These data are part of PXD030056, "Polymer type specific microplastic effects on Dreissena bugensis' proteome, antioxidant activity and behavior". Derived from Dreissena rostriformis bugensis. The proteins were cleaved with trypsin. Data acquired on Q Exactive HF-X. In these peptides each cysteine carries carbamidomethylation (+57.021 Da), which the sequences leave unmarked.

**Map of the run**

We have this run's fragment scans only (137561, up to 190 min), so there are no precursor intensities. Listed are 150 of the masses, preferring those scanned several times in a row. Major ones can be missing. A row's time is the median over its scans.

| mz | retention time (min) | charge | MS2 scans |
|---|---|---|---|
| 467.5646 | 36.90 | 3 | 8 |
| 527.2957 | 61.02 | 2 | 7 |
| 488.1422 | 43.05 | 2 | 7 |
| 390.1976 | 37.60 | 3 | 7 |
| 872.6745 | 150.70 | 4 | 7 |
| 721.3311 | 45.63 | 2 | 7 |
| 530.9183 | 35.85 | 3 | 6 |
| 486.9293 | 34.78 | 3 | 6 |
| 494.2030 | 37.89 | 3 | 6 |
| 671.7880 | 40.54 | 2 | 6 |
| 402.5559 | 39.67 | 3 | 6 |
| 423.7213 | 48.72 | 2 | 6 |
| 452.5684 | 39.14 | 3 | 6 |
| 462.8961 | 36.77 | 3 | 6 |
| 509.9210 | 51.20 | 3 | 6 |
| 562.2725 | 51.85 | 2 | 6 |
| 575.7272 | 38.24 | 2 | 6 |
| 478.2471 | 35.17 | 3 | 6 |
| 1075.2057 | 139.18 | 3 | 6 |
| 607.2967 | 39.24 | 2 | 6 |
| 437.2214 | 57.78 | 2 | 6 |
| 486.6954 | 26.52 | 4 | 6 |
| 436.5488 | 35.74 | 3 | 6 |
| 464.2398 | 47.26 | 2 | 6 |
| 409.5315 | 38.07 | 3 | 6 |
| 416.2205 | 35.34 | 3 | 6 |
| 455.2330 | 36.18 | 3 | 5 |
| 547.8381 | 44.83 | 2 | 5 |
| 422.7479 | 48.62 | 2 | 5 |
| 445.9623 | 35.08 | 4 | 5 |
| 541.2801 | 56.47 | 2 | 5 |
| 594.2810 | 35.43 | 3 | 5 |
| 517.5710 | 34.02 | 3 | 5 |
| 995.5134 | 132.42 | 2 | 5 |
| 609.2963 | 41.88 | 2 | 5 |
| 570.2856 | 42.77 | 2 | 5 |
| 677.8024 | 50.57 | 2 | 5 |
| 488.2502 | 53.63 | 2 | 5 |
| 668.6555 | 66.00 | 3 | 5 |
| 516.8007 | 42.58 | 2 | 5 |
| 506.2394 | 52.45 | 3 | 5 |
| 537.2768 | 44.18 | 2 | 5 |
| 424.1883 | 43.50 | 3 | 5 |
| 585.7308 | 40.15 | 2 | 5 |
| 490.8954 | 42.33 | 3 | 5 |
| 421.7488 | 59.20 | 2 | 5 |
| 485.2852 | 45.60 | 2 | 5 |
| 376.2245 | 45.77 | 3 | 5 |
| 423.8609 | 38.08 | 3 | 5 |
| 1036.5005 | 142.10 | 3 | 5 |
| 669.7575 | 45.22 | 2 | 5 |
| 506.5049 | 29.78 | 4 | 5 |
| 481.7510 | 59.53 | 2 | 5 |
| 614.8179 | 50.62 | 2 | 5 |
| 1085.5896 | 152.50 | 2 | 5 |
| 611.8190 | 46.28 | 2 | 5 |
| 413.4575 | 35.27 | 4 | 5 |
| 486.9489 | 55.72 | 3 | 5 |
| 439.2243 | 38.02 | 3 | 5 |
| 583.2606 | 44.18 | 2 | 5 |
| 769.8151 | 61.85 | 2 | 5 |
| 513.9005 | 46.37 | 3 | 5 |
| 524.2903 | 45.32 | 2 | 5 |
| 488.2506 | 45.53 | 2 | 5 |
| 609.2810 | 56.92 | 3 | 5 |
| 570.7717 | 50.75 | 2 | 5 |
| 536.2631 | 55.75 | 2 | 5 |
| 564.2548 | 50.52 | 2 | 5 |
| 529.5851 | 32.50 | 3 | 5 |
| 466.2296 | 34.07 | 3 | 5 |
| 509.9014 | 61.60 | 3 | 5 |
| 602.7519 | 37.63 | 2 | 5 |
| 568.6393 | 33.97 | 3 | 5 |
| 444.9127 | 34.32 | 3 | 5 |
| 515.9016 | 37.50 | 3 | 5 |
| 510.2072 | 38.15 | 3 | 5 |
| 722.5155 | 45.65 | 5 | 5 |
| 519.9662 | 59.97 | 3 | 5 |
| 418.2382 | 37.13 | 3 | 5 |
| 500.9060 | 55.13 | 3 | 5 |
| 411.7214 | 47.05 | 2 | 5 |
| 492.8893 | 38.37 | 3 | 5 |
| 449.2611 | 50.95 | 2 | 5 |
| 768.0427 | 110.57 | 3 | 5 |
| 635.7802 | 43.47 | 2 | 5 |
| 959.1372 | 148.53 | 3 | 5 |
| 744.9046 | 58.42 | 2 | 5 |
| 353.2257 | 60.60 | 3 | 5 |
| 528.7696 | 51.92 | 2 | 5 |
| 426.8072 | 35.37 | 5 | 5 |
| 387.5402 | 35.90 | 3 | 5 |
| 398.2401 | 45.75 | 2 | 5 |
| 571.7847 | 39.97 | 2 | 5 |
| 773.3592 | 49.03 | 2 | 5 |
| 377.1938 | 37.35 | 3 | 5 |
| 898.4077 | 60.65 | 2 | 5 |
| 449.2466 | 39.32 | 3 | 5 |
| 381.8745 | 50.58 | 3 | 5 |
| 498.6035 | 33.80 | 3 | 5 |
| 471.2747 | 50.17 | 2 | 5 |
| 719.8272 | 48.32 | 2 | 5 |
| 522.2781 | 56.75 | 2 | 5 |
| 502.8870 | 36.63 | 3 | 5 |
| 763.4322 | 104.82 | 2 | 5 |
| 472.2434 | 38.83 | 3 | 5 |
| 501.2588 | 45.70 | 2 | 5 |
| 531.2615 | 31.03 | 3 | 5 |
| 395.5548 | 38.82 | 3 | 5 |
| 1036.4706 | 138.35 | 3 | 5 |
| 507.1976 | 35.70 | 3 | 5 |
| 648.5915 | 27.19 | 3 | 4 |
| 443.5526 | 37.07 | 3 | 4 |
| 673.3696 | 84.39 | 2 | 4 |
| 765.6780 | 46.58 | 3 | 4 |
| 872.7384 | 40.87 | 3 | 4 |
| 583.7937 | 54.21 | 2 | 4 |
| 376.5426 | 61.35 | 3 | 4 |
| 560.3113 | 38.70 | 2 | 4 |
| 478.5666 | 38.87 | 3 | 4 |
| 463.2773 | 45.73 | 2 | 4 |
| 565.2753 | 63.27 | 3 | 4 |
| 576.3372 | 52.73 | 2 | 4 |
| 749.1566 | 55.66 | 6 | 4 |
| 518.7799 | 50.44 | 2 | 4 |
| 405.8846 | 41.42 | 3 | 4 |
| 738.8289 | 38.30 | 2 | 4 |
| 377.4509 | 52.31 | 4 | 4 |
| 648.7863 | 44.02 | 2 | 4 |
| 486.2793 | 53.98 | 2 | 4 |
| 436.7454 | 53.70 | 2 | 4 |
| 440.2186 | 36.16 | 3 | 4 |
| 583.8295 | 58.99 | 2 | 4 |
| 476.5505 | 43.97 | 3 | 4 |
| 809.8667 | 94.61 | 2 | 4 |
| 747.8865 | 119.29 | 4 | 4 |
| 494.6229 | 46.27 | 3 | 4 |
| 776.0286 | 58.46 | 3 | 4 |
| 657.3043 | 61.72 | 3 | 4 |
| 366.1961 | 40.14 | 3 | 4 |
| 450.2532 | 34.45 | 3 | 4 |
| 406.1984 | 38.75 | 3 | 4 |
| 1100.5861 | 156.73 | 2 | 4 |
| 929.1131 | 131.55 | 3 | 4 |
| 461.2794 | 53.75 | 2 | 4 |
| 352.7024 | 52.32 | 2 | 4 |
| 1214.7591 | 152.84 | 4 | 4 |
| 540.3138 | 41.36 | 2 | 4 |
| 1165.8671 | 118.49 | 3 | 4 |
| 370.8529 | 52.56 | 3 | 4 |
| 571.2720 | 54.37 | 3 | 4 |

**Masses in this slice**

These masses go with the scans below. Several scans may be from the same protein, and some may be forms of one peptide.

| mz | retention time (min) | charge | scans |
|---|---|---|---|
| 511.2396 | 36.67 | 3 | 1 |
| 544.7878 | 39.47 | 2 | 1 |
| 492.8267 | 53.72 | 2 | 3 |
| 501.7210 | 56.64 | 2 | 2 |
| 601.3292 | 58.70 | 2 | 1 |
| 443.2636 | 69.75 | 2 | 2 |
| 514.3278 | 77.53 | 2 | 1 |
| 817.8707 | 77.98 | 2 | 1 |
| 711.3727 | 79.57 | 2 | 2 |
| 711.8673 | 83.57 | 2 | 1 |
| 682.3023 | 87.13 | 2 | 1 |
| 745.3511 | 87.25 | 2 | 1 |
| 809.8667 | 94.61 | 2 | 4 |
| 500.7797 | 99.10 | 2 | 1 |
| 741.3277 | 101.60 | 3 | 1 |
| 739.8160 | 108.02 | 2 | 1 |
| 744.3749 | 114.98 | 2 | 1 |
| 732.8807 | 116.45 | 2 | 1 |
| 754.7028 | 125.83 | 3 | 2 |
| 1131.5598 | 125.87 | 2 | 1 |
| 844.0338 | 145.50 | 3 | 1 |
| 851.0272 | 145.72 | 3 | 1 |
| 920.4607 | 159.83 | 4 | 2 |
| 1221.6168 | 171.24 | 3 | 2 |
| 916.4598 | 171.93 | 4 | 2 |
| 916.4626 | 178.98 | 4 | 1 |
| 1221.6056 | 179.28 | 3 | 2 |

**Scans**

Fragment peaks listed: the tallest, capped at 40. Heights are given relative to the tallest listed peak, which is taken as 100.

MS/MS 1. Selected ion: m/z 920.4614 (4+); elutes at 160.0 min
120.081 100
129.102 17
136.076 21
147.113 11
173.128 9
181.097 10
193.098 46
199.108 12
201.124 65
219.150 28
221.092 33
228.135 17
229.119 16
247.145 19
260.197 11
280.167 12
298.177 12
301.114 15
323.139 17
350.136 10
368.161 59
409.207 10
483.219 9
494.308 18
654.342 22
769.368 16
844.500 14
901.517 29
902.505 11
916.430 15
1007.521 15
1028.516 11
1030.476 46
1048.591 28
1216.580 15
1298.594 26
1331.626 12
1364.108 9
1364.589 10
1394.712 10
Fragment annotation:
- y1 +K, 147.113
- y2 +I, 260.197
- y7, 844.500
- y8 +G, 901.517
- y9 +F, 1048.591
- b2 +GY, 221.092
- b3 +F, 368.161
- y1-H2O, 129.102
- a2, 193.098
- int. TV-CO, 173.128
- int. PT-H2O, 181.097
- int. PT, 199.108
- int. TV, 201.124
- int. FV-CO, 219.150
- int. VE, 229.119
- int. FV, 247.145
- int. PTV-H2O, 280.167
- int. PTV, 298.177
- int. FSD, 350.136
- Imm-F, 120.081
- Imm-Y, 136.076
Peptide call: GYFVEPTVFSDVKDDM[Oxidation]TIAKEEIFGPVM[Oxidation]QIIK
Probability correct: 0.90
Other candidates: none
From: aldehyde dehydrogenase (NAD(+)) (DPMN_103504, A0A9D4HA63, Dreissena polymorpha)

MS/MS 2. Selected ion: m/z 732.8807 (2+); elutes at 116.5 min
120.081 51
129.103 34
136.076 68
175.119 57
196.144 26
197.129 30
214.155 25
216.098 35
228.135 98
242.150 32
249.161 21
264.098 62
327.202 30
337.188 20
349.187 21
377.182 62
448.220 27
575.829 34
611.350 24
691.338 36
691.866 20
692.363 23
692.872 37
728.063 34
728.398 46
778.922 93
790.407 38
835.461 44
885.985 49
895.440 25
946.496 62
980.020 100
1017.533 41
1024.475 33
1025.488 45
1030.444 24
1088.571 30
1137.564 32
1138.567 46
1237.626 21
Fragment annotation:
- y1 +R, 175.119
- y6, 691.338
- y7 +V, 790.407
- y9 +GV, 946.496
- y10 +A, 1017.533
- y11 +A, 1088.571
- b2 +[Carbamyl]-YG, 264.098
- b3 +L, 377.182
- b4 +A, 448.220
- a3, 349.187
- int. AGV, 228.135
- int. GLA, 242.150
- int. AGVV, 327.202
- Imm-Y, 136.076
Peptide call: [Carbamyl]-YGLAAGVVTNDVSR
Probability correct: 0.85
Other candidates: none
From: aldehyde dehydrogenase (NAD(+)) (DPMN_103504, A0A9D4HA63, Dreissena polymorpha)

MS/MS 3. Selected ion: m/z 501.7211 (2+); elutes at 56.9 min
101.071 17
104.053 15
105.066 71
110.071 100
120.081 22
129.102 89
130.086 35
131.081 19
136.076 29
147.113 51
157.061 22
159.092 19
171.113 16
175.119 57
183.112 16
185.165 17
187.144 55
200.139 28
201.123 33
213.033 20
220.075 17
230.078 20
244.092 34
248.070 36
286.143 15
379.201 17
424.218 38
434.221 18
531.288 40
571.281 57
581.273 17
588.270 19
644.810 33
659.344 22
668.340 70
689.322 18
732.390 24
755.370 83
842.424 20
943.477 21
Fragment annotation:
- y1 +K, 147.113
- y4 +GGY, 424.218
- y5 +F, 571.281
- y6 +P, 668.340
- y7 +S, 755.370
- b2 +SC, 248.070
- y1-H2O, 129.102
- y1-NH3, 130.086
- a2, 220.075
- Imm-F, 120.081
- Imm-Y, 136.076
Peptide call: SCSPFGGYK
Probability correct: 0.99
Other candidates: none
From: aldehyde dehydrogenase (NAD(+)) (DPMN_103504, A0A9D4HA63, Dreissena polymorpha)

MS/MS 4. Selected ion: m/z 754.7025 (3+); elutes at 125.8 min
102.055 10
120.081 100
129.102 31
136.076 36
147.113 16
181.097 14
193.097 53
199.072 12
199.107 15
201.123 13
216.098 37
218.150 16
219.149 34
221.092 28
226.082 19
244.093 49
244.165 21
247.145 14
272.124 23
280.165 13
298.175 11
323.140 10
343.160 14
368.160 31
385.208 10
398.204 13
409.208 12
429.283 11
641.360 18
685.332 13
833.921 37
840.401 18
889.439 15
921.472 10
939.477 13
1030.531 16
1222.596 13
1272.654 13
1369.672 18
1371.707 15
Compared with scan 1, this peptide measures about 1416.73 Da lighter. The peaks in common include scan 1's b2, b3 and y1.
Fragment annotation:
- y1 +K, 147.113
- y2 +A, 218.150
- y8, 921.472
- y11 +SDV, 1222.596
- y12 +F, 1369.672
- y12 2+, 685.332
- y15 2+ +PTV, 833.921
- b2 +GY, 221.092
- b3 +F, 368.160
- y1-H2O, 129.102
- y2-NH3, 201.123
- y16-H2O 2+, 889.439
- a2, 193.097
- int. PT-H2O, 181.097
- int. PT, 199.107
- int. FV-CO, 219.149
- int. FV, 247.145
- int. PTV-H2O, 280.165
- int. PTV, 298.175
- Imm-E, 102.055
- Imm-F, 120.081
- Imm-Y, 136.076
Peptide call: GYFVEPTVFSDVKDDMTIAK
Probability correct: 0.90
Other candidates: none
From: aldehyde dehydrogenase (NAD(+)) (DPMN_103504, A0A9D4HA63, Dreissena polymorpha)

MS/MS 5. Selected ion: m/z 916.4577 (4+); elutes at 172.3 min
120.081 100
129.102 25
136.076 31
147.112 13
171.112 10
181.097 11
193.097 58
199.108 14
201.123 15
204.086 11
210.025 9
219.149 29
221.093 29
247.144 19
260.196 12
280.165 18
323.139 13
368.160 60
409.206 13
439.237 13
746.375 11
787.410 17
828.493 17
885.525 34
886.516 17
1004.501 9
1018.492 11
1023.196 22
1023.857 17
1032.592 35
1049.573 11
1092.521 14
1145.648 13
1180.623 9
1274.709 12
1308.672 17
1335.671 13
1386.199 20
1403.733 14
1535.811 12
Relative to scan 1, this peptide measures about 16.01 Da lighter. The peaks in common include scan 1's b2, b3, y1 and y2. Shifted by that mass: scan 1's y7 to 828.493, y9 to 1032.592.
Fragment annotation:
- y1 +K, 147.112
- y2 +I, 260.196
- y7, 828.493
- y8 +G, 885.525
- y9 +F, 1032.592
- y11 +EI, 1274.709
- y12 +E, 1403.733
- y27 3+, 1023.196
- b2 +GY, 221.093
- b3 +F, 368.160
- y1-H2O, 129.102
- a2, 193.097
- int. PT-CO, 171.112
- int. PT-H2O, 181.097
- int. PT, 199.108
- int. TV, 201.123
- int. FV-CO, 219.149
- int. FV, 247.144
- Imm-F, 120.081
- Imm-Y, 136.076
Peptide call: GYFVEPTVFSDVKDDM[Oxidation]TIAKEEIFGPVMQIIK
Probability correct: 0.90
Other candidates: none
From: aldehyde dehydrogenase (NAD(+)) (DPMN_103504, A0A9D4HA63, Dreissena polymorpha)

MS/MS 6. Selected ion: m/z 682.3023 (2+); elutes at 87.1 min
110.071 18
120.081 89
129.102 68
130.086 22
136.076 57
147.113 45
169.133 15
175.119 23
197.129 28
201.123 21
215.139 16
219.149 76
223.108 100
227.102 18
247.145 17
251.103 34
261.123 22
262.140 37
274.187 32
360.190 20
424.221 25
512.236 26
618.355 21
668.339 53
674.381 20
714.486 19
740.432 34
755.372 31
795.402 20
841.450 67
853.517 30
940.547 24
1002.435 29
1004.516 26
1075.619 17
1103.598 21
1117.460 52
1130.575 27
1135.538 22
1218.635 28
Against scan 3, this peptide measures about 361.16 Da heavier. Recurring here: that scan's y1, y4, y6 and y7.
Fragment annotation:
- y1 +K, 147.113
- y4 +GGY, 424.221
- y6 +PF, 668.339
- y7 +S, 755.372
- y9 +SC, 1002.435
- y10 +D, 1117.460
- b2 +VF, 247.145
- y1-H2O, 129.102
- y1-NH3, 130.086
- a2, 219.149
- Imm-F, 120.081
- Imm-Y, 136.076
Peptide call: VFDSCSPFGGYK
Probability correct: 0.99
Other candidates: none
From: aldehyde dehydrogenase (NAD(+)) (DPMN_103504, A0A9D4HA63, Dreissena polymorpha)

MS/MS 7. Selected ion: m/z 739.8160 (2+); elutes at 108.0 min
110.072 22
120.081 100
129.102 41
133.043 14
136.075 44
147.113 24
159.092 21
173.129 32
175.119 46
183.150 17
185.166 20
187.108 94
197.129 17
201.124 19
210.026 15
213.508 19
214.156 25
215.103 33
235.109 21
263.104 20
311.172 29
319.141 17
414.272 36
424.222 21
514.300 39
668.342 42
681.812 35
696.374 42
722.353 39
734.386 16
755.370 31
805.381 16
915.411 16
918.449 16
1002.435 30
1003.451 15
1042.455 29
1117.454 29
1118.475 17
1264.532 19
Relative to scan 6, this peptide measures about 115.03 Da heavier. The peaks in common include scan 6's y1, y4, y6, y7, y9 and y10.
Fragment annotation:
- y1 +K, 147.113
- y4 +GGY, 424.222
- y6 +PF, 668.342
- y7 +S, 755.370
- y8 +C, 915.411
- y9 +S, 1002.435
- y10 +D, 1117.454
- y11 +F, 1264.532
- b2 +DV, 215.103
- y1-H2O, 129.102
- a2, 187.108
- int. FD-CO, 235.109
- int. FD, 263.104
- Imm-F, 120.081
- Imm-C(cam), 133.043
- Imm-Y, 136.075
Peptide call: DVFDSCSPFGGYK
Probability correct: 0.99
Other candidates: none
From: aldehyde dehydrogenase (NAD(+)) (DPMN_103504, A0A9D4HA63, Dreissena polymorpha)

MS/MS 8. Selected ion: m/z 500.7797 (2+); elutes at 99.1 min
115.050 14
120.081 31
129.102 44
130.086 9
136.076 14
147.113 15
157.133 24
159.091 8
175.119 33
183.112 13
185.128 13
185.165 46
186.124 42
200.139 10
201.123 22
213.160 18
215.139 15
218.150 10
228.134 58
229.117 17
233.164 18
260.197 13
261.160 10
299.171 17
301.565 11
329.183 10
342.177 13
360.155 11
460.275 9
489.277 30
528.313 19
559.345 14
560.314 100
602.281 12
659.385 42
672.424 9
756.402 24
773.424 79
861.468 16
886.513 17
Fragment annotation:
- y1 +R, 175.119
- y4 +NSL, 489.277
- y5 +A, 560.314
- y6 +V, 659.385
- y7 +N, 773.424
- y8 +I, 886.513
- b1 +[Carbamyl]-A, 115.050
- b2 +I, 228.134
- b3 +N, 342.177
- y7-NH3, 756.402
- a2, 200.139
- int. SL-H2O, 183.112
- int. SL, 201.123
Peptide call: [Carbamyl]-AINVANSLR
Probability correct: 0.85
Other candidates: none
From: aldehyde dehydrogenase (NAD(+)) (DPMN_103504, A0A9D4HA63, Dreissena polymorpha)

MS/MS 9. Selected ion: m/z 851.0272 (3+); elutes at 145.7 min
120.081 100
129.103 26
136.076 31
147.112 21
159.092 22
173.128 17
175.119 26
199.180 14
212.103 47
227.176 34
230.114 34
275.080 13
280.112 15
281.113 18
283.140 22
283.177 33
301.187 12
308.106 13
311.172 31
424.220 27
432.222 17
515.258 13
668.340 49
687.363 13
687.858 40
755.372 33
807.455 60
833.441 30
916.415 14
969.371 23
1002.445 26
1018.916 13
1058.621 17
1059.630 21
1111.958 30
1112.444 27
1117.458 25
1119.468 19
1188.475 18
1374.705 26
Relative to scan 7, this peptide measures about 1072.44 Da heavier. Recurring here: that scan's y1, y4, y6, y7, y9 and y10.
Fragment annotation:
- y1 +K, 147.112
- y4 +GGY, 424.220
- y6 +PF, 668.340
- y7 +S, 755.372
- y9 +SC, 1002.445
- y10 +D, 1117.458
- y16 2+, 969.371
- y17 2+ +V, 1018.916
- y18 2+ +W, 1111.958
- b3 +AGT, 230.114
- b5 +VW, 515.258
- b10, 1188.475
- y1-H2O, 129.103
- b3-H2O, 212.103
- b4-H2O, 311.172
- int. NC, 275.080
- Imm-F, 120.081
- Imm-Y, 136.076
- Imm-W, 159.092
Peptide call: AGTVWVNCYDVFDSCSPFGGYK and a sodium ion in place of a proton (+21.982 Da), position not fixed by the fragments
Probability correct: 0.90
Other candidates: none
From: aldehyde dehydrogenase (NAD(+)) (DPMN_103504, A0A9D4HA63, Dreissena polymorpha)

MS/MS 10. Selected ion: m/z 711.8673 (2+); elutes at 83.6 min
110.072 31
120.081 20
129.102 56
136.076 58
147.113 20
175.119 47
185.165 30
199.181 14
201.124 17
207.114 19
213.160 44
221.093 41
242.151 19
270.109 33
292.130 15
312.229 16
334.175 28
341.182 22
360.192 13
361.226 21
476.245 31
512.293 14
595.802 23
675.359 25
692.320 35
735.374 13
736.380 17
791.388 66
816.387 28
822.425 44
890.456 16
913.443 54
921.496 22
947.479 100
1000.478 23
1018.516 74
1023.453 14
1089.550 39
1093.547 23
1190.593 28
Fragment annotation:
- y1 +R, 175.119
- y6, 692.320
- y7 +V, 791.388
- y8 +V, 890.456
- y10 +AG, 1018.516
- y11 +A, 1089.550
- b2 +YG, 221.093
- b3 +L, 334.175
- b5 +AA, 476.245
- b10, 947.479
- int. VT, 201.124
- int. GLA, 242.151
- Imm-Y, 136.076
Peptide call: YGLAAGVVTN[Deamidated]DVSR
Probability correct: 0.98
Other candidates: none
From: aldehyde dehydrogenase (NAD(+)) (DPMN_103504, A0A9D4HA63, Dreissena polymorpha)

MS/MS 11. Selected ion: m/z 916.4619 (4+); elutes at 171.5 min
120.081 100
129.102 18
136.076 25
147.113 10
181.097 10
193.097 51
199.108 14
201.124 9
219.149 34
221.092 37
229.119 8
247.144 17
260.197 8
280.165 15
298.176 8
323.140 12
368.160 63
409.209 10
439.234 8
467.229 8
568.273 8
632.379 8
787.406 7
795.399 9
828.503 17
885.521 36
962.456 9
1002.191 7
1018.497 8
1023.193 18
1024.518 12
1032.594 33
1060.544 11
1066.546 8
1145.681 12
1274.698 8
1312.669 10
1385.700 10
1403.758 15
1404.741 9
The same precursor as scan 5. The peaks in common include scan 5's b3, y1, y2, y7, y8, y9, y12 and y27 3+.
Fragment annotation:
- y1 +K, 147.113
- y2 +I, 260.197
- y5 +MQI, 632.379
- y7 +PV, 828.503
- y8 +G, 885.521
- y9 +F, 1032.594
- y10 +I, 1145.681
- y12 +EE, 1403.758
- y24 2+, 1385.700
- y27 3+ +PTV, 1023.193
- b2 +GY, 221.092
- b3 +F, 368.160
- b4 +V, 467.229
- y1-H2O, 129.102
- a2, 193.097
- a4, 439.234
- int. PT-H2O, 181.097
- int. PT, 199.108
- int. TV, 201.124
- int. FV-CO, 219.149
- int. VE, 229.119
- int. FV, 247.144
- int. PTV-H2O, 280.165
- int. PTV, 298.176
- Imm-F, 120.081
- Imm-Y, 136.076
Peptide call: GYFVEPTVFSDVKDDM[Oxidation]TIAKEEIFGPVMQIIK
Probability correct: 0.90
Other candidates: none
From: aldehyde dehydrogenase (NAD(+)) (DPMN_103504, A0A9D4HA63, Dreissena polymorpha)

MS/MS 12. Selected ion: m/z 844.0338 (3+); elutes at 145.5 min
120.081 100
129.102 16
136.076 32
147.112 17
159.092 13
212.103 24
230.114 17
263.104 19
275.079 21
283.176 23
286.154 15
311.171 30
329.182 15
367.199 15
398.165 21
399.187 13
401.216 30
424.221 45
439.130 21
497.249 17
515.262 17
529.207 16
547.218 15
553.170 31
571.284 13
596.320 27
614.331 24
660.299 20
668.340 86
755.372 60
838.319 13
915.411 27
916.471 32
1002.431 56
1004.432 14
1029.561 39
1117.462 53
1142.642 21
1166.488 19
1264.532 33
Fragment annotation:
- y1 +K, 147.112
- y3 +GY, 367.199
- y4 +G, 424.221
- y5 +F, 571.284
- y6 +P, 668.340
- y7 +S, 755.372
- y8 +C, 915.411
- y9 +S, 1002.431
- y10 +D, 1117.462
- y11 +F, 1264.532
- b3 +AGT, 230.114
- b4 +V, 329.182
- b5 +W, 515.262
- b6 +V, 614.331
- b10, 1166.488
- y1-H2O, 129.102
- b3-H2O, 212.103
- b4-H2O, 311.171
- b5-H2O, 497.249
- b6-H2O, 596.320
- int. FD, 263.104
- int. NC, 275.079
- int. VW, 286.154
- int. CYD, 439.130
- int. NCYD, 553.170
- Imm-F, 120.081
- Imm-Y, 136.076
- Imm-W, 159.092
Peptide call: AGTVWVNCYDVFDSCSPFGGYK with an M+1 precursor
Probability correct: 0.99
Other candidates: none
From: aldehyde dehydrogenase (NAD(+)) (DPMN_103504, A0A9D4HA63, Dreissena polymorpha)

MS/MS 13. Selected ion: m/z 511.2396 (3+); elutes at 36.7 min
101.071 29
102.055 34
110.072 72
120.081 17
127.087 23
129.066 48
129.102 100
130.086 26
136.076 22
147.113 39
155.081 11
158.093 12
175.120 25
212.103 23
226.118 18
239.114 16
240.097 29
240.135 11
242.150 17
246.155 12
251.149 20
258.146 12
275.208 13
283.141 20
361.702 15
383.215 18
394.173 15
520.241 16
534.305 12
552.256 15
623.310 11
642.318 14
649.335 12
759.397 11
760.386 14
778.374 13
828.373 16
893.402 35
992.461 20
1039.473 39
Fragment annotation:
- y1 +K, 147.113
- y2 +K, 275.208
- y4 +QM, 534.305
- y5 +D, 649.335
- y6 +E, 778.374
- y7 +D, 893.402
- y8 +V, 992.461
- y1-H2O, 129.102
- y1-NH3, 130.086
- y9-NH3 2+, 552.256
- b2-H2O, 240.097
- b4-H2O, 394.173
- a1, 102.055
- int. QGP, 283.141
- Imm-Q, 101.071
Peptide call: EQGPQVDEDQMKK
Probability correct: 0.99
Other candidates: none
From: aldehyde dehydrogenase (NAD(+)) (DPMN_103504, A0A9D4HA63, Dreissena polymorpha)

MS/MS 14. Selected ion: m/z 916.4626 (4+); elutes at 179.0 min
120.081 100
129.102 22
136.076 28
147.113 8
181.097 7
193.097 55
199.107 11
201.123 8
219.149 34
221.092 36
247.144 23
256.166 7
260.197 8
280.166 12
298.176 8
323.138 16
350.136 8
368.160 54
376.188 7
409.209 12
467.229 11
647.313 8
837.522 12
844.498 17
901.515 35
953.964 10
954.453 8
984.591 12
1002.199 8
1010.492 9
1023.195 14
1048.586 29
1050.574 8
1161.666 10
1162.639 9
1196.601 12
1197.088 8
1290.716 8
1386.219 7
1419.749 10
Same precursor as scan 11, but 7 min later. A modification may sit on another residue here, which would move the fragments between the two sites. The peaks in common include that scan's b2, b3, b4, y1, y2 and y27 3+.
Fragment annotation:
- y1 +K, 147.113
- y2 +I, 260.197
- y7, 844.498
- y8 +G, 901.515
- y9 +F, 1048.586
- y10 +I, 1161.666
- y11 +E, 1290.716
- y12 +E, 1419.749
- y27 3+, 1023.195
- b2 +GY, 221.092
- b3 +F, 368.160
- b4 +V, 467.229
- y1-H2O, 129.102
- y8-CH4SO, 837.522
- y9-CH4SO, 984.591
- a2, 193.097
- int. PT-H2O, 181.097
- int. PT, 199.107
- int. TV, 201.123
- int. FV-CO, 219.149
- int. FV, 247.144
- int. PTV-H2O, 280.166
- int. PTV, 298.176
- int. FSD, 350.136
- int. FVE, 376.188
- Imm-F, 120.081
- Imm-Y, 136.076
Peptide call: GYFVEPTVFSDVKDDMTIAKEEIFGPVM[Oxidation]QIIK
Probability correct: 0.90
Other candidates: none
From: aldehyde dehydrogenase (NAD(+)) (DPMN_103504, A0A9D4HA63, Dreissena polymorpha)

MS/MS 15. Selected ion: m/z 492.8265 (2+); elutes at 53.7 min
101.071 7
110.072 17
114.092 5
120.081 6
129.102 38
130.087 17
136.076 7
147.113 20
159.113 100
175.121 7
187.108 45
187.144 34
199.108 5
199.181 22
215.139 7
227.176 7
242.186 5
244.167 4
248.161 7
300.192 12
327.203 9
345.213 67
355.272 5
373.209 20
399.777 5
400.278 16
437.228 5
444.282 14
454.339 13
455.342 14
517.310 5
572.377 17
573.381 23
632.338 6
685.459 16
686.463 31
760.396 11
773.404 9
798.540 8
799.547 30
Fragment annotation:
- y1 +K, 147.113
- y2 +T, 248.161
- y3 +P, 345.213
- y4 +V, 444.282
- y5 +K, 572.377
- y6 +I, 685.459
- y7 +I, 798.540
- y7 2+, 399.777
- b2 +SV, 187.108
- b3 +I, 300.192
- y1-H2O, 129.102
- y1-NH3, 130.087
- y3-H2O, 327.203
- a2, 159.113
- int. PT, 199.108
- int. II-CO, 199.181
- int. II, 227.176
- int. IK, 242.186
- int. IIK, 355.272
- int. VIIK, 454.339
Peptide call: SVIIKVPTK
Probability correct: 0.99
Other candidates: none
From: aldehyde dehydrogenase (NAD(+)) (DPMN_103504, A0A9D4HA63, Dreissena polymorpha)

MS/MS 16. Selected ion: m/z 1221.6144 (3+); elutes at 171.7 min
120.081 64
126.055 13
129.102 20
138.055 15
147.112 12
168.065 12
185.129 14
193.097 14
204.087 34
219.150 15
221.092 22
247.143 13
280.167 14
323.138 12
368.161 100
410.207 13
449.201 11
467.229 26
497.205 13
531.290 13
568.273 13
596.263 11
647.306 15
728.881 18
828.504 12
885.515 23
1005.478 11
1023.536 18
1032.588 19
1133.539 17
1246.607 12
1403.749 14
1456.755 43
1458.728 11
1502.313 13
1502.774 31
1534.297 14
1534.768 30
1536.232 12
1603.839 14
Same neutral mass as scan 14, at another charge, but 7 min earlier. A modification may sit on another residue here, which would move the fragments between the two sites. Shared peaks include that scan's b2, b3, b4 and y1.
Fragment annotation:
- y1 +K, 147.112
- y7, 828.504
- y8 +G, 885.515
- y9 +F, 1032.588
- y12 +EEI, 1403.749
- y27 2+, 1534.297
- b2 +GY, 221.092
- b3 +F, 368.161
- b4 +V, 467.229
- b5 +E, 596.263
- y1-H2O, 129.102
- a2, 193.097
- a5, 568.273
- int. IA, 185.129
- int. FV-CO, 219.150
- int. FV, 247.143
- int. YFV, 410.207
- int. VFSD, 449.201
- int. PTVFSD, 647.306
- Imm-F, 120.081
Peptide call: GYFVEPTVFSDVKDDM[Oxidation]TIAKEEIFGPVMQIIK
Probability correct: 0.90
Other candidates: none
From: aldehyde dehydrogenase (NAD(+)) (DPMN_103504, A0A9D4HA63, Dreissena polymorpha)

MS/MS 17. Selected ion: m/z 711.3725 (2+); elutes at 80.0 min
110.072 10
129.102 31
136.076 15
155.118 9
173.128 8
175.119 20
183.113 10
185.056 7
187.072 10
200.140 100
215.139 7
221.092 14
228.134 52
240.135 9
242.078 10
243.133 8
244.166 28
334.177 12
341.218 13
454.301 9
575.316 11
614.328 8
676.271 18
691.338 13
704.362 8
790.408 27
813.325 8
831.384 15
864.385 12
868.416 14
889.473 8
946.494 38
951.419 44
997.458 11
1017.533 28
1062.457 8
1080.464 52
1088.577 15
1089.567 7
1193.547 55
Compared with scan 10, this peptide measures about 0.99 Da lighter. Shared peaks include scan 10's b2, b3 and y1. Shifted by that mass: that scan's b10 to 946.494, y6 to 691.338, y7 to 790.408, y8 to 889.473, y10 to 1017.533.
Fragment annotation:
- y1 +R, 175.119
- y6, 691.338
- y7 +V, 790.408
- y8 +V, 889.473
- y10 +AG, 1017.533
- y11 +A, 1088.577
- b2 +YG, 221.092
- b3 +L, 334.177
- b10, 946.494
- b7-H2O, 614.328
- int. AGV, 228.134
- Imm-Y, 136.076
Peptide call: YGLAAGVVTNDVSR
Probability correct: 0.99
Other candidates: none
From: aldehyde dehydrogenase (NAD(+)) (DPMN_103504, A0A9D4HA63, Dreissena polymorpha)

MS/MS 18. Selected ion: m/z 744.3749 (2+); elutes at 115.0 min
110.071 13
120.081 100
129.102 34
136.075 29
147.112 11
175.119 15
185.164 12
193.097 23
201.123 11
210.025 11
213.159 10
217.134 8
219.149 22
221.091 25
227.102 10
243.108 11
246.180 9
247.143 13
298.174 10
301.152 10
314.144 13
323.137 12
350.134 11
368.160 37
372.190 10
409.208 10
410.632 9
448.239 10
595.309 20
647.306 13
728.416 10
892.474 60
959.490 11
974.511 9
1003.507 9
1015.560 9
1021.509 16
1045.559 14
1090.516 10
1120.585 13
Against scan 4, the neutral mass is about 774.35 Da lighter. Recurring here: that scan's b2, b3 and y1. Shifted by that mass: scan 4's y11 to 448.239 (y4 here), y12 to 595.309 (y5 here).
Fragment annotation:
- y1 +K, 147.112
- y2 +V, 246.180
- y4 +SD, 448.239
- y5 +F, 595.309
- y8 +PTV, 892.474
- y9 +E, 1021.509
- y10 +V, 1120.585
- b2 +GY, 221.091
- b3 +F, 368.160
- y1-H2O, 129.102
- y9-H2O, 1003.507
- a2, 193.097
- int. TV, 201.123
- int. FV-CO, 219.149
- int. EP, 227.102
- int. FV, 247.143
- int. PTV, 298.174
- int. FSD, 350.134
- Imm-F, 120.081
- Imm-Y, 136.075
Peptide call: GYFVEPTVFSDVK
Probability correct: 0.99
Other candidates: none
From: aldehyde dehydrogenase (NAD(+)) (DPMN_103504, A0A9D4HA63, Dreissena polymorpha)

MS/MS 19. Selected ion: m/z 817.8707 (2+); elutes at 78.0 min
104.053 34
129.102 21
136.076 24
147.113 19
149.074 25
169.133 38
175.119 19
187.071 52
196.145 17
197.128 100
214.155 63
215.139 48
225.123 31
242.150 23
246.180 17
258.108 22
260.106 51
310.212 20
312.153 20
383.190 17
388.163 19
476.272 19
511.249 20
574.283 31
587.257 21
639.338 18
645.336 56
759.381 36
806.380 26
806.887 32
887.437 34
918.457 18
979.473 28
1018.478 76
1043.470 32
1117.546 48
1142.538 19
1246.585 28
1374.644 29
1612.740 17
Fragment annotation:
- y1 +K, 147.113
- y2 +V, 246.180
- y4 +TE, 476.272
- y5 +Y, 639.338
- y9, 1043.470
- y1-H2O, 129.102
- y9-CH4SO, 979.473
- y10-CH4SO, 1142.538
- b2-H2O, 225.123
- a2, 215.139
- Imm-M, 104.053
- Imm-Y, 136.076
Peptide call: ELGEYGM[Oxidation]EAYTEVK
Probability correct: 0.90
Other candidates: none
From: aldehyde dehydrogenase (NAD(+)) (DPMN_103504, A0A9D4HA63, Dreissena polymorpha)

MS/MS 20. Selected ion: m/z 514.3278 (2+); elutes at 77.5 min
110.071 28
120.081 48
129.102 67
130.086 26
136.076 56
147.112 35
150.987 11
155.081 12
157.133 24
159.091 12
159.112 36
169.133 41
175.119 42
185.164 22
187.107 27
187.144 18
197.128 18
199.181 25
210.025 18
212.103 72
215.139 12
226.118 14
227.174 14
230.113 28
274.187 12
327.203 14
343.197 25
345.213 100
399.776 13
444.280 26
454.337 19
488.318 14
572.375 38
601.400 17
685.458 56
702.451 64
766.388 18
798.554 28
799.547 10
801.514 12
Against scan 15, the neutral mass is about 43.00 Da heavier. Shared peaks include scan 15's y1, y3, y4, y5, y6 and y7 2+. Shifted by that mass: scan 15's b2 to 230.113, b3 to 343.197.
Fragment annotation:
- y1 +K, 147.112
- y3 +PT, 345.213
- y4 +V, 444.280
- y5 +K, 572.375
- y6 +I, 685.458
- y7 2+ +I, 399.776
- b2 +[Carbamyl]-SV, 230.113
- b3 +I, 343.197
- y1-H2O, 129.102
- y1-NH3, 130.086
- y3-H2O, 327.203
- b2-H2O, 212.103
- int. VIIK, 454.337
Peptide call: [Carbamyl]-SVIIKVPTK
Probability correct: 0.90
Other candidates: none
From: aldehyde dehydrogenase (NAD(+)) (DPMN_103504, A0A9D4HA63, Dreissena polymorpha)

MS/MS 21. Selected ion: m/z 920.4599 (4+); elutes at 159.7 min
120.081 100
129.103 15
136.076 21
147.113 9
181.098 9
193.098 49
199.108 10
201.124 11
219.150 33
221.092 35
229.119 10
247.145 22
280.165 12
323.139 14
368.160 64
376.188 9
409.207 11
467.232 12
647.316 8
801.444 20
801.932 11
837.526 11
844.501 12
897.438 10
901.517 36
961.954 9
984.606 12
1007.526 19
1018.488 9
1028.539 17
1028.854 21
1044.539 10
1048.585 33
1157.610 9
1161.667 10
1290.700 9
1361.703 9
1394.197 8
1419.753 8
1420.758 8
Same precursor as scan 1 and at about the same time. Shared peaks include scan 1's b2, b3, y1, y7, y8 and y9.
Fragment annotation:
- y1 +K, 147.113
- y7, 844.501
- y8 +G, 901.517
- y9 +F, 1048.585
- y10 +I, 1161.667
- y11 +E, 1290.700
- y12 +E, 1419.753
- y27 3+, 1028.539
- b2 +GY, 221.092
- b3 +F, 368.160
- b4 +V, 467.232
- y1-H2O, 129.103
- a2, 193.098
- int. PT-H2O, 181.098
- int. PT, 199.108
- int. TV, 201.124
- int. FV-CO, 219.150
- int. VE, 229.119
- int. FV, 247.145
- int. FVE, 376.188
- Imm-F, 120.081
- Imm-Y, 136.076
- y12 isotope, 1420.758
Peptide call: GYFVEPTVFSDVKDDM[Oxidation]TIAKEEIFGPVM[Oxidation]QIIK
Probability correct: 0.90
Other candidates: none
From: aldehyde dehydrogenase (NAD(+)) (DPMN_103504, A0A9D4HA63, Dreissena polymorpha)

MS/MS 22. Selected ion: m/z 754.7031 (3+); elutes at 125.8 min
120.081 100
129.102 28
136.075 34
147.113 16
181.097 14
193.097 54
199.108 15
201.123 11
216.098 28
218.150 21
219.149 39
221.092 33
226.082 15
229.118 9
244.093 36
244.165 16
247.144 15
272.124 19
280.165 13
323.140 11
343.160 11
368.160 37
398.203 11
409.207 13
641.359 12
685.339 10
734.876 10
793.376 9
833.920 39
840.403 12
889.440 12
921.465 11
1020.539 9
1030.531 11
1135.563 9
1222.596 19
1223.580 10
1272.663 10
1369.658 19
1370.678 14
Same precursor as scan 4 and at about the same time. The peaks in common include that scan's b3, y1, y2, y8, y11, y12, y12 2+ and y15 2+.
Fragment annotation:
- y1 +K, 147.113
- y2 +A, 218.150
- y7, 793.376
- y8 +K, 921.465
- y9 +V, 1020.539
- y10 +D, 1135.563
- y11 +S, 1222.596
- y12 +F, 1369.658
- y12 2+, 685.339
- y13 2+ +V, 734.876
- y15 2+ +PT, 833.920
- b2 +GY, 221.092
- b3 +F, 368.160
- y1-H2O, 129.102
- y2-NH3, 201.123
- y16-H2O 2+, 889.440
- a2, 193.097
- int. PT-H2O, 181.097
- int. PT, 199.108
- int. FV-CO, 219.149
- int. VE, 229.118
- int. FV, 247.144
- Imm-F, 120.081
- Imm-Y, 136.075
Peptide call: GYFVEPTVFSDVKDDMTIAK
Probability correct: 0.99
Other candidates: none
From: aldehyde dehydrogenase (NAD(+)) (DPMN_103504, A0A9D4HA63, Dreissena polymorpha)

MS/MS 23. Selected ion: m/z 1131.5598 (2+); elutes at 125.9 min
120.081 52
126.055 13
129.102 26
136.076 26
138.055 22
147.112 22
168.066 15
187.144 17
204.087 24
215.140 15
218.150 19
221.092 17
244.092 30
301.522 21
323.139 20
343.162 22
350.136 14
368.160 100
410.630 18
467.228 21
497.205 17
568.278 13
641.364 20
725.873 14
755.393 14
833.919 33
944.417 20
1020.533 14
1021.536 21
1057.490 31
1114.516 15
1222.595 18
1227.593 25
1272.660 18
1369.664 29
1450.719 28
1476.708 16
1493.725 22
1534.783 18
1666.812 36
The same neutral mass as scan 22, at another charge and at about the same time. Recurring here: scan 22's b2, b3, y1, y2, y9, y11, y12 and y15 2+.
Fragment annotation:
- y1 +K, 147.112
- y2 +A, 218.150
- y9, 1020.533
- y11 +SD, 1222.595
- y12 +F, 1369.664
- y15 2+ +PTV, 833.919
- b2 +GY, 221.092
- b3 +F, 368.160
- b4 +V, 467.228
- y1-H2O, 129.102
- y13-H2O, 1450.719
- int. TI-CO, 187.144
- int. TI, 215.140
- int. FSD, 350.136
- Imm-F, 120.081
- Imm-Y, 136.076
Peptide call: GYFVEPTVFSDVKDDMTIAK
Probability correct: 0.90
Other candidates: none
From: aldehyde dehydrogenase (NAD(+)) (DPMN_103504, A0A9D4HA63, Dreissena polymorpha)

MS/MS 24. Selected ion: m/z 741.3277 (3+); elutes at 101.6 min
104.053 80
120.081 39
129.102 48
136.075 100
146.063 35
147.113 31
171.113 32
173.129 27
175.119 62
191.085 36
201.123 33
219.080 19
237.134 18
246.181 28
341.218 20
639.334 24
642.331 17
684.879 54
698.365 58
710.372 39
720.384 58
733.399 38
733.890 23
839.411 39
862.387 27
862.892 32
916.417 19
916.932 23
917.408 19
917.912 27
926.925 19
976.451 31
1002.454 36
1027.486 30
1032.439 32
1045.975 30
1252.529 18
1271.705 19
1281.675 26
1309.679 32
Against scan 19, the neutral mass is about 587.23 Da heavier. The peaks in common include that scan's y1, y2 and y5.
Fragment annotation:
- y1 +K, 147.113
- y2 +V, 246.181
- y5 +YTE, 639.334
- y6 +A, 710.372
- y7 +E, 839.411
- y9 +GM, 1027.486
- y18 2+, 1002.454
- y19 2+ +S, 1045.975
- b2 +MS, 219.080
- b10, 1032.439
- b12 +YG, 1252.529
- y1-H2O, 129.102
- a2, 191.085
- int. LG, 171.113
- Imm-M, 104.053
- Imm-Y, 136.075
Peptide call: MSGN[Deamidated]GRELGEYGMEAYTEVK
Probability correct: 0.90
Other candidates: none
From: aldehyde dehydrogenase (NAD(+)) (DPMN_103504, A0A9D4HA63, Dreissena polymorpha)

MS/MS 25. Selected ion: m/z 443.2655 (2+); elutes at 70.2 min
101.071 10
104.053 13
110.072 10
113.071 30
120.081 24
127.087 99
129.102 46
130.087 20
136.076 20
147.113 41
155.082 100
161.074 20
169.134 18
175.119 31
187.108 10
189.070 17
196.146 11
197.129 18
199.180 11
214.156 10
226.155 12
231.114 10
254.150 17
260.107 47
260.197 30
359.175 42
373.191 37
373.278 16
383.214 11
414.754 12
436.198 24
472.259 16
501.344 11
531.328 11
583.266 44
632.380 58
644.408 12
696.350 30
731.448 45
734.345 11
Against scan 11, this peptide measures about 2777.30 Da lighter. Recurring here: scan 11's y1, y2 and y5.
Fragment annotation:
- y1 +K, 147.113
- y2 +I, 260.197
- y3 +I, 373.278
- y4 +Q, 501.344
- y5 +M, 632.380
- y6 +V, 731.448
- y7 2+ +P, 414.754
- b2 +GP, 155.082
- b3 +V, 254.150
- y1-H2O, 129.102
- y1-NH3, 130.087
- a2, 127.087
- a3, 226.155
- int. PV-CO, 169.134
- int. PV, 197.129
- int. VM, 231.114
- int. MQ, 260.107
- int. VMQ, 359.175
- int. MQI, 373.191
- int. VMQI, 472.259
- Imm-Q, 101.071
- Imm-M, 104.053
Peptide call: GPVMQIIK
Probability correct: 0.99
Other candidates: none
From: aldehyde dehydrogenase (NAD(+)) (DPMN_103504, A0A9D4HA63, Dreissena polymorpha)

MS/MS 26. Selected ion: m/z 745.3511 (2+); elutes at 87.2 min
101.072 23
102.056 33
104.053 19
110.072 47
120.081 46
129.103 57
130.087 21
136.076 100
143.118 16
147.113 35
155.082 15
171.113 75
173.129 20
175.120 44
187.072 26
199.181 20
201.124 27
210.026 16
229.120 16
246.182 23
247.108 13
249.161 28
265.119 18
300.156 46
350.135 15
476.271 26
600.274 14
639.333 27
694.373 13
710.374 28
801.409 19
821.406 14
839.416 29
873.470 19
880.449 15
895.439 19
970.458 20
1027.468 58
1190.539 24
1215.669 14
Against scan 19, the neutral mass is about 145.04 Da lighter. Shared peaks include that scan's y1, y2, y4 and y5.
Fragment annotation:
- y1 +K, 147.113
- y2 +V, 246.182
- y4 +TE, 476.271
- y5 +Y, 639.333
- y6 +A, 710.374
- y7 +E, 839.416
- y8 +M, 970.458
- y10 +YG, 1190.539
- b2 +LG, 171.113
- b3 +E, 300.156
- y1-H2O, 129.103
- y1-NH3, 130.087
- y7-H2O, 821.406
- a2, 143.118
- int. GE, 187.072
- int. EV-CO, 201.124
- int. EV, 229.120
- int. YT-H2O, 247.108
- int. YT, 265.119
- int. GEY, 350.135
- Imm-E, 102.056
- Imm-M, 104.053
- Imm-Y, 136.076
Peptide call: LGEYGMEAYTEVK
Probability correct: 0.99
Other candidates: none
From: aldehyde dehydrogenase (NAD(+)) (DPMN_103504, A0A9D4HA63, Dreissena polymorpha)

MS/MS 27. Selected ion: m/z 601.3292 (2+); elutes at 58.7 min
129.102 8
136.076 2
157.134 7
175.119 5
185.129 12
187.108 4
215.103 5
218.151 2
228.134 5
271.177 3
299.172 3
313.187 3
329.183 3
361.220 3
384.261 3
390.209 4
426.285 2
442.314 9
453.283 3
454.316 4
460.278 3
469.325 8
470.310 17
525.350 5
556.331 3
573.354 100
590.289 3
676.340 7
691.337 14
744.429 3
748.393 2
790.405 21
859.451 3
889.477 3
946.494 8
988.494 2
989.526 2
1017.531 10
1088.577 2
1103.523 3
Relative to scan 17, the neutral mass is about 220.09 Da lighter. Recurring here: that scan's y1, y6, y7, y8, y10 and y11.
Fragment annotation:
- y1 +R, 175.119
- y3 +VS, 361.220
- y5 +ND, 590.289
- y6 +T, 691.337
- y7 +V, 790.405
- y8 +V, 889.477
- y9 +G, 946.494
- y10 +A, 1017.531
- y11 +A, 1088.577
- b2 +LA, 185.129
- b4 +AG, 313.187
- a2, 157.134
- int. AGV, 228.134
- int. AAGV, 299.172
Peptide call: LAAGVVTNDVSR
Probability correct: 0.99
Other candidates: none
From: aldehyde dehydrogenase (NAD(+)) (DPMN_103504, A0A9D4HA63, Dreissena polymorpha)

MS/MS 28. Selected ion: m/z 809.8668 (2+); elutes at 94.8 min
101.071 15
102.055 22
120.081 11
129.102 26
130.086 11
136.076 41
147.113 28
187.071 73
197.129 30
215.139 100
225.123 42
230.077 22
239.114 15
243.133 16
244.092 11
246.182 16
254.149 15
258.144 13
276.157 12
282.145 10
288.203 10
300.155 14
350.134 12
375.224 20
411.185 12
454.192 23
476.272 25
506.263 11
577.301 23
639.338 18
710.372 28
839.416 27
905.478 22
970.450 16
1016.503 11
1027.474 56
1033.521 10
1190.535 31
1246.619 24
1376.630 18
Compared with scan 19, this peptide measures about 16.01 Da lighter. Recurring here: scan 19's y1, y2, y4 and y5. Moved by the same mass: scan 19's y9 to 1027.474.
Fragment annotation:
- y1 +K, 147.113
- y2 +V, 246.182
- y3 +E, 375.224
- y4 +T, 476.272
- y5 +Y, 639.338
- y6 +A, 710.372
- y7 +E, 839.416
- y8 +M, 970.450
- y9 +G, 1027.474
- y10 +Y, 1190.535
- b2 +EL, 243.133
- b3 +G, 300.155
- y1-H2O, 129.102
- y1-NH3, 130.086
- b2-H2O, 225.123
- b3-H2O, 282.145
- b4-H2O, 411.185
- a1, 102.055
- a2, 215.139
- int. GE, 187.071
- int. GEY, 350.134
- Imm-Y, 136.076
Peptide call: ELGEYGMEAYTEVK
Probability correct: 0.99
Other candidates: none
From: aldehyde dehydrogenase (NAD(+)) (DPMN_103504, A0A9D4HA63, Dreissena polymorpha)

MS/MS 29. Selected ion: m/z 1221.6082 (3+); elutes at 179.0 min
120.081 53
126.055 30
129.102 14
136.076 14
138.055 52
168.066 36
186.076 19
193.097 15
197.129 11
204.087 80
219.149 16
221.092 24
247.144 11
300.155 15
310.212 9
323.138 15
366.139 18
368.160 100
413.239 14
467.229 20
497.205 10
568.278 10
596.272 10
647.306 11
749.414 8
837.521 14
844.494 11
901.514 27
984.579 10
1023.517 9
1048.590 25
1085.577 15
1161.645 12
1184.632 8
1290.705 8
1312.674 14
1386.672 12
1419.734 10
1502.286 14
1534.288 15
The same neutral mass as scan 11, at another charge, but 7 min later. A modification may sit on another residue here, which would move the fragments between the two sites. Shared peaks include scan 11's b2, b3 and b4.
Fragment annotation:
- y7, 844.494
- y8 +G, 901.514
- y9 +F, 1048.590
- y11 +EI, 1290.705
- y27 2+, 1534.288
- b2 +GY, 221.092
- b3 +F, 368.160
- b4 +V, 467.229
- b5 +E, 596.272
- y1-H2O, 129.102
- y8-CH4SO, 837.521
- y9-CH4SO, 984.579
- y27-CH4SO 2+, 1502.286
- a2, 193.097
- a5, 568.278
- int. PV, 197.129
- int. FV-CO, 219.149
- int. FV, 247.144
- int. PTVFSD, 647.306
- Imm-F, 120.081
- Imm-Y, 136.076
Peptide call: GYFVEPTVFSDVKDDMTIAKEEIFGPVM[Oxidation]QIIK
Probability correct: 0.90
Other candidates: none
From: aldehyde dehydrogenase (NAD(+)) (DPMN_103504, A0A9D4HA63, Dreissena polymorpha)

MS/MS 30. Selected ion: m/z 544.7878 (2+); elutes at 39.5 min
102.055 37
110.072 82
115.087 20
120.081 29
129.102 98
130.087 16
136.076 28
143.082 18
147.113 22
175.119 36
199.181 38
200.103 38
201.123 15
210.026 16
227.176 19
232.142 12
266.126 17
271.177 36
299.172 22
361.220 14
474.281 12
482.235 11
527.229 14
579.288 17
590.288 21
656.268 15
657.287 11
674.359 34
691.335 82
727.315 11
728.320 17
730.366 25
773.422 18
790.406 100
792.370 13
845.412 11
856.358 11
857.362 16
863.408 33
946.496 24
Relative to scan 27, this peptide measures about 113.08 Da lighter. Shared peaks include scan 27's y1, y3, y5, y6, y7 and y9. Moved by the same mass: scan 27's b4 to 200.103 (b3 here).
Fragment annotation:
- y1 +R, 175.119
- y3 +VS, 361.220
- y5 +ND, 590.288
- y6 +T, 691.335
- y7 +V, 790.406
- y9 +GV, 946.496
- b2 +AA, 143.082
- b3 +G, 200.103
- b4 +V, 299.172
- a2, 115.087
- a4, 271.177
Peptide call: AAGVVTNDVSR
Probability correct: 0.99
Other candidates: none
From: aldehyde dehydrogenase (NAD(+)) (DPMN_103504, A0A9D4HA63, Dreissena polymorpha)

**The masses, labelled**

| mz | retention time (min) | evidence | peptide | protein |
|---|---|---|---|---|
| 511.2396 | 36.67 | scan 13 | EQGPQVDEDQMKK | aldehyde dehydrogenase (NAD(+)) (A0A9D4HA63) |
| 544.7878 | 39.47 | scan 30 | AAGVVTNDVSR | aldehyde dehydrogenase (NAD(+)) (A0A9D4HA63) |
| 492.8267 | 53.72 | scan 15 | SVIIKVPTK | aldehyde dehydrogenase (NAD(+)) (A0A9D4HA63) |
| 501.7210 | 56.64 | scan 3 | SCSPFGGYK | aldehyde dehydrogenase (NAD(+)) (A0A9D4HA63) |
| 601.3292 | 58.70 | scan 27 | LAAGVVTNDVSR | aldehyde dehydrogenase (NAD(+)) (A0A9D4HA63) |
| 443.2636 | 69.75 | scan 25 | GPVMQIIK | aldehyde dehydrogenase (NAD(+)) (A0A9D4HA63) |
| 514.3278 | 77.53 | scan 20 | [Carbamyl]-SVIIKVPTK | aldehyde dehydrogenase (NAD(+)) (A0A9D4HA63) |
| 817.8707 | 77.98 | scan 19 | ELGEYGM[Oxidation]EAYTEVK | aldehyde dehydrogenase (NAD(+)) (A0A9D4HA63) |
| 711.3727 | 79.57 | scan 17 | YGLAAGVVTNDVSR | aldehyde dehydrogenase (NAD(+)) (A0A9D4HA63) |
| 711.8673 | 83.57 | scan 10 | YGLAAGVVTN[Deamidated]DVSR | aldehyde dehydrogenase (NAD(+)) (A0A9D4HA63) |
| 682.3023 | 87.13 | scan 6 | VFDSCSPFGGYK | aldehyde dehydrogenase (NAD(+)) (A0A9D4HA63) |
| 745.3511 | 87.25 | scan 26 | LGEYGMEAYTEVK | aldehyde dehydrogenase (NAD(+)) (A0A9D4HA63) |
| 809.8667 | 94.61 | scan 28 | ELGEYGMEAYTEVK | aldehyde dehydrogenase (NAD(+)) (A0A9D4HA63) |
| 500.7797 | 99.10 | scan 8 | [Carbamyl]-AINVANSLR | aldehyde dehydrogenase (NAD(+)) (A0A9D4HA63) |
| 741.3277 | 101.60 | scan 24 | MSGN[Deamidated]GRELGEYGMEAYTEVK | aldehyde dehydrogenase (NAD(+)) (A0A9D4HA63) |
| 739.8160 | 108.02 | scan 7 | DVFDSCSPFGGYK | aldehyde dehydrogenase (NAD(+)) (A0A9D4HA63) |
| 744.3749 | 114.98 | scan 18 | GYFVEPTVFSDVK | aldehyde dehydrogenase (NAD(+)) (A0A9D4HA63) |
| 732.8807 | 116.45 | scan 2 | [Carbamyl]-YGLAAGVVTNDVSR | aldehyde dehydrogenase (NAD(+)) (A0A9D4HA63) |
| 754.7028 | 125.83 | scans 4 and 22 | GYFVEPTVFSDVKDDMTIAK | aldehyde dehydrogenase (NAD(+)) (A0A9D4HA63) |
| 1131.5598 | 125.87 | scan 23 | GYFVEPTVFSDVKDDMTIAK | aldehyde dehydrogenase (NAD(+)) (A0A9D4HA63) |
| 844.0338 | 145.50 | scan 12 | AGTVWVNCYDVFDSCSPFGGYK with an M+1 precursor | aldehyde dehydrogenase (NAD(+)) (A0A9D4HA63) |
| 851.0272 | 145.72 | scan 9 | AGTVWVNCYDVFDSCSPFGGYK with a sodium ion in place of a proton (+21.982 Da) (unlocalised) | aldehyde dehydrogenase (NAD(+)) (A0A9D4HA63) |
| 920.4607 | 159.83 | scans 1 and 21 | GYFVEPTVFSDVKDDM[Oxidation]TIAKEEIFGPVM[Oxidation]QIIK | aldehyde dehydrogenase (NAD(+)) (A0A9D4HA63) |
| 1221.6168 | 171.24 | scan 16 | GYFVEPTVFSDVKDDM[Oxidation]TIAKEEIFGPVMQIIK | aldehyde dehydrogenase (NAD(+)) (A0A9D4HA63) |
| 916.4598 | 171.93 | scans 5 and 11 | GYFVEPTVFSDVKDDM[Oxidation]TIAKEEIFGPVMQIIK | aldehyde dehydrogenase (NAD(+)) (A0A9D4HA63) |
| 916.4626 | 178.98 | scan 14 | GYFVEPTVFSDVKDDMTIAKEEIFGPVM[Oxidation]QIIK | aldehyde dehydrogenase (NAD(+)) (A0A9D4HA63) |
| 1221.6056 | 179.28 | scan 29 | GYFVEPTVFSDVKDDMTIAKEEIFGPVM[Oxidation]QIIK | aldehyde dehydrogenase (NAD(+)) (A0A9D4HA63) |

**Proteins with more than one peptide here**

- Scans 1, 2, 3, 4, 5, 6, 7, 8, 9, 10, 11, 12, 13, 14, 15, 16, 17, 18, 19, 20, 21, 22, 23, 24, 25, 26, 27, 28, 29 and 30: 17 peptides of aldehyde dehydrogenase (NAD(+)) (DPMN_103504, A0A9D4HA63, Dreissena polymorpha). These scans cover residues 360-372, 398-429 and 445-518 of its 520 residues.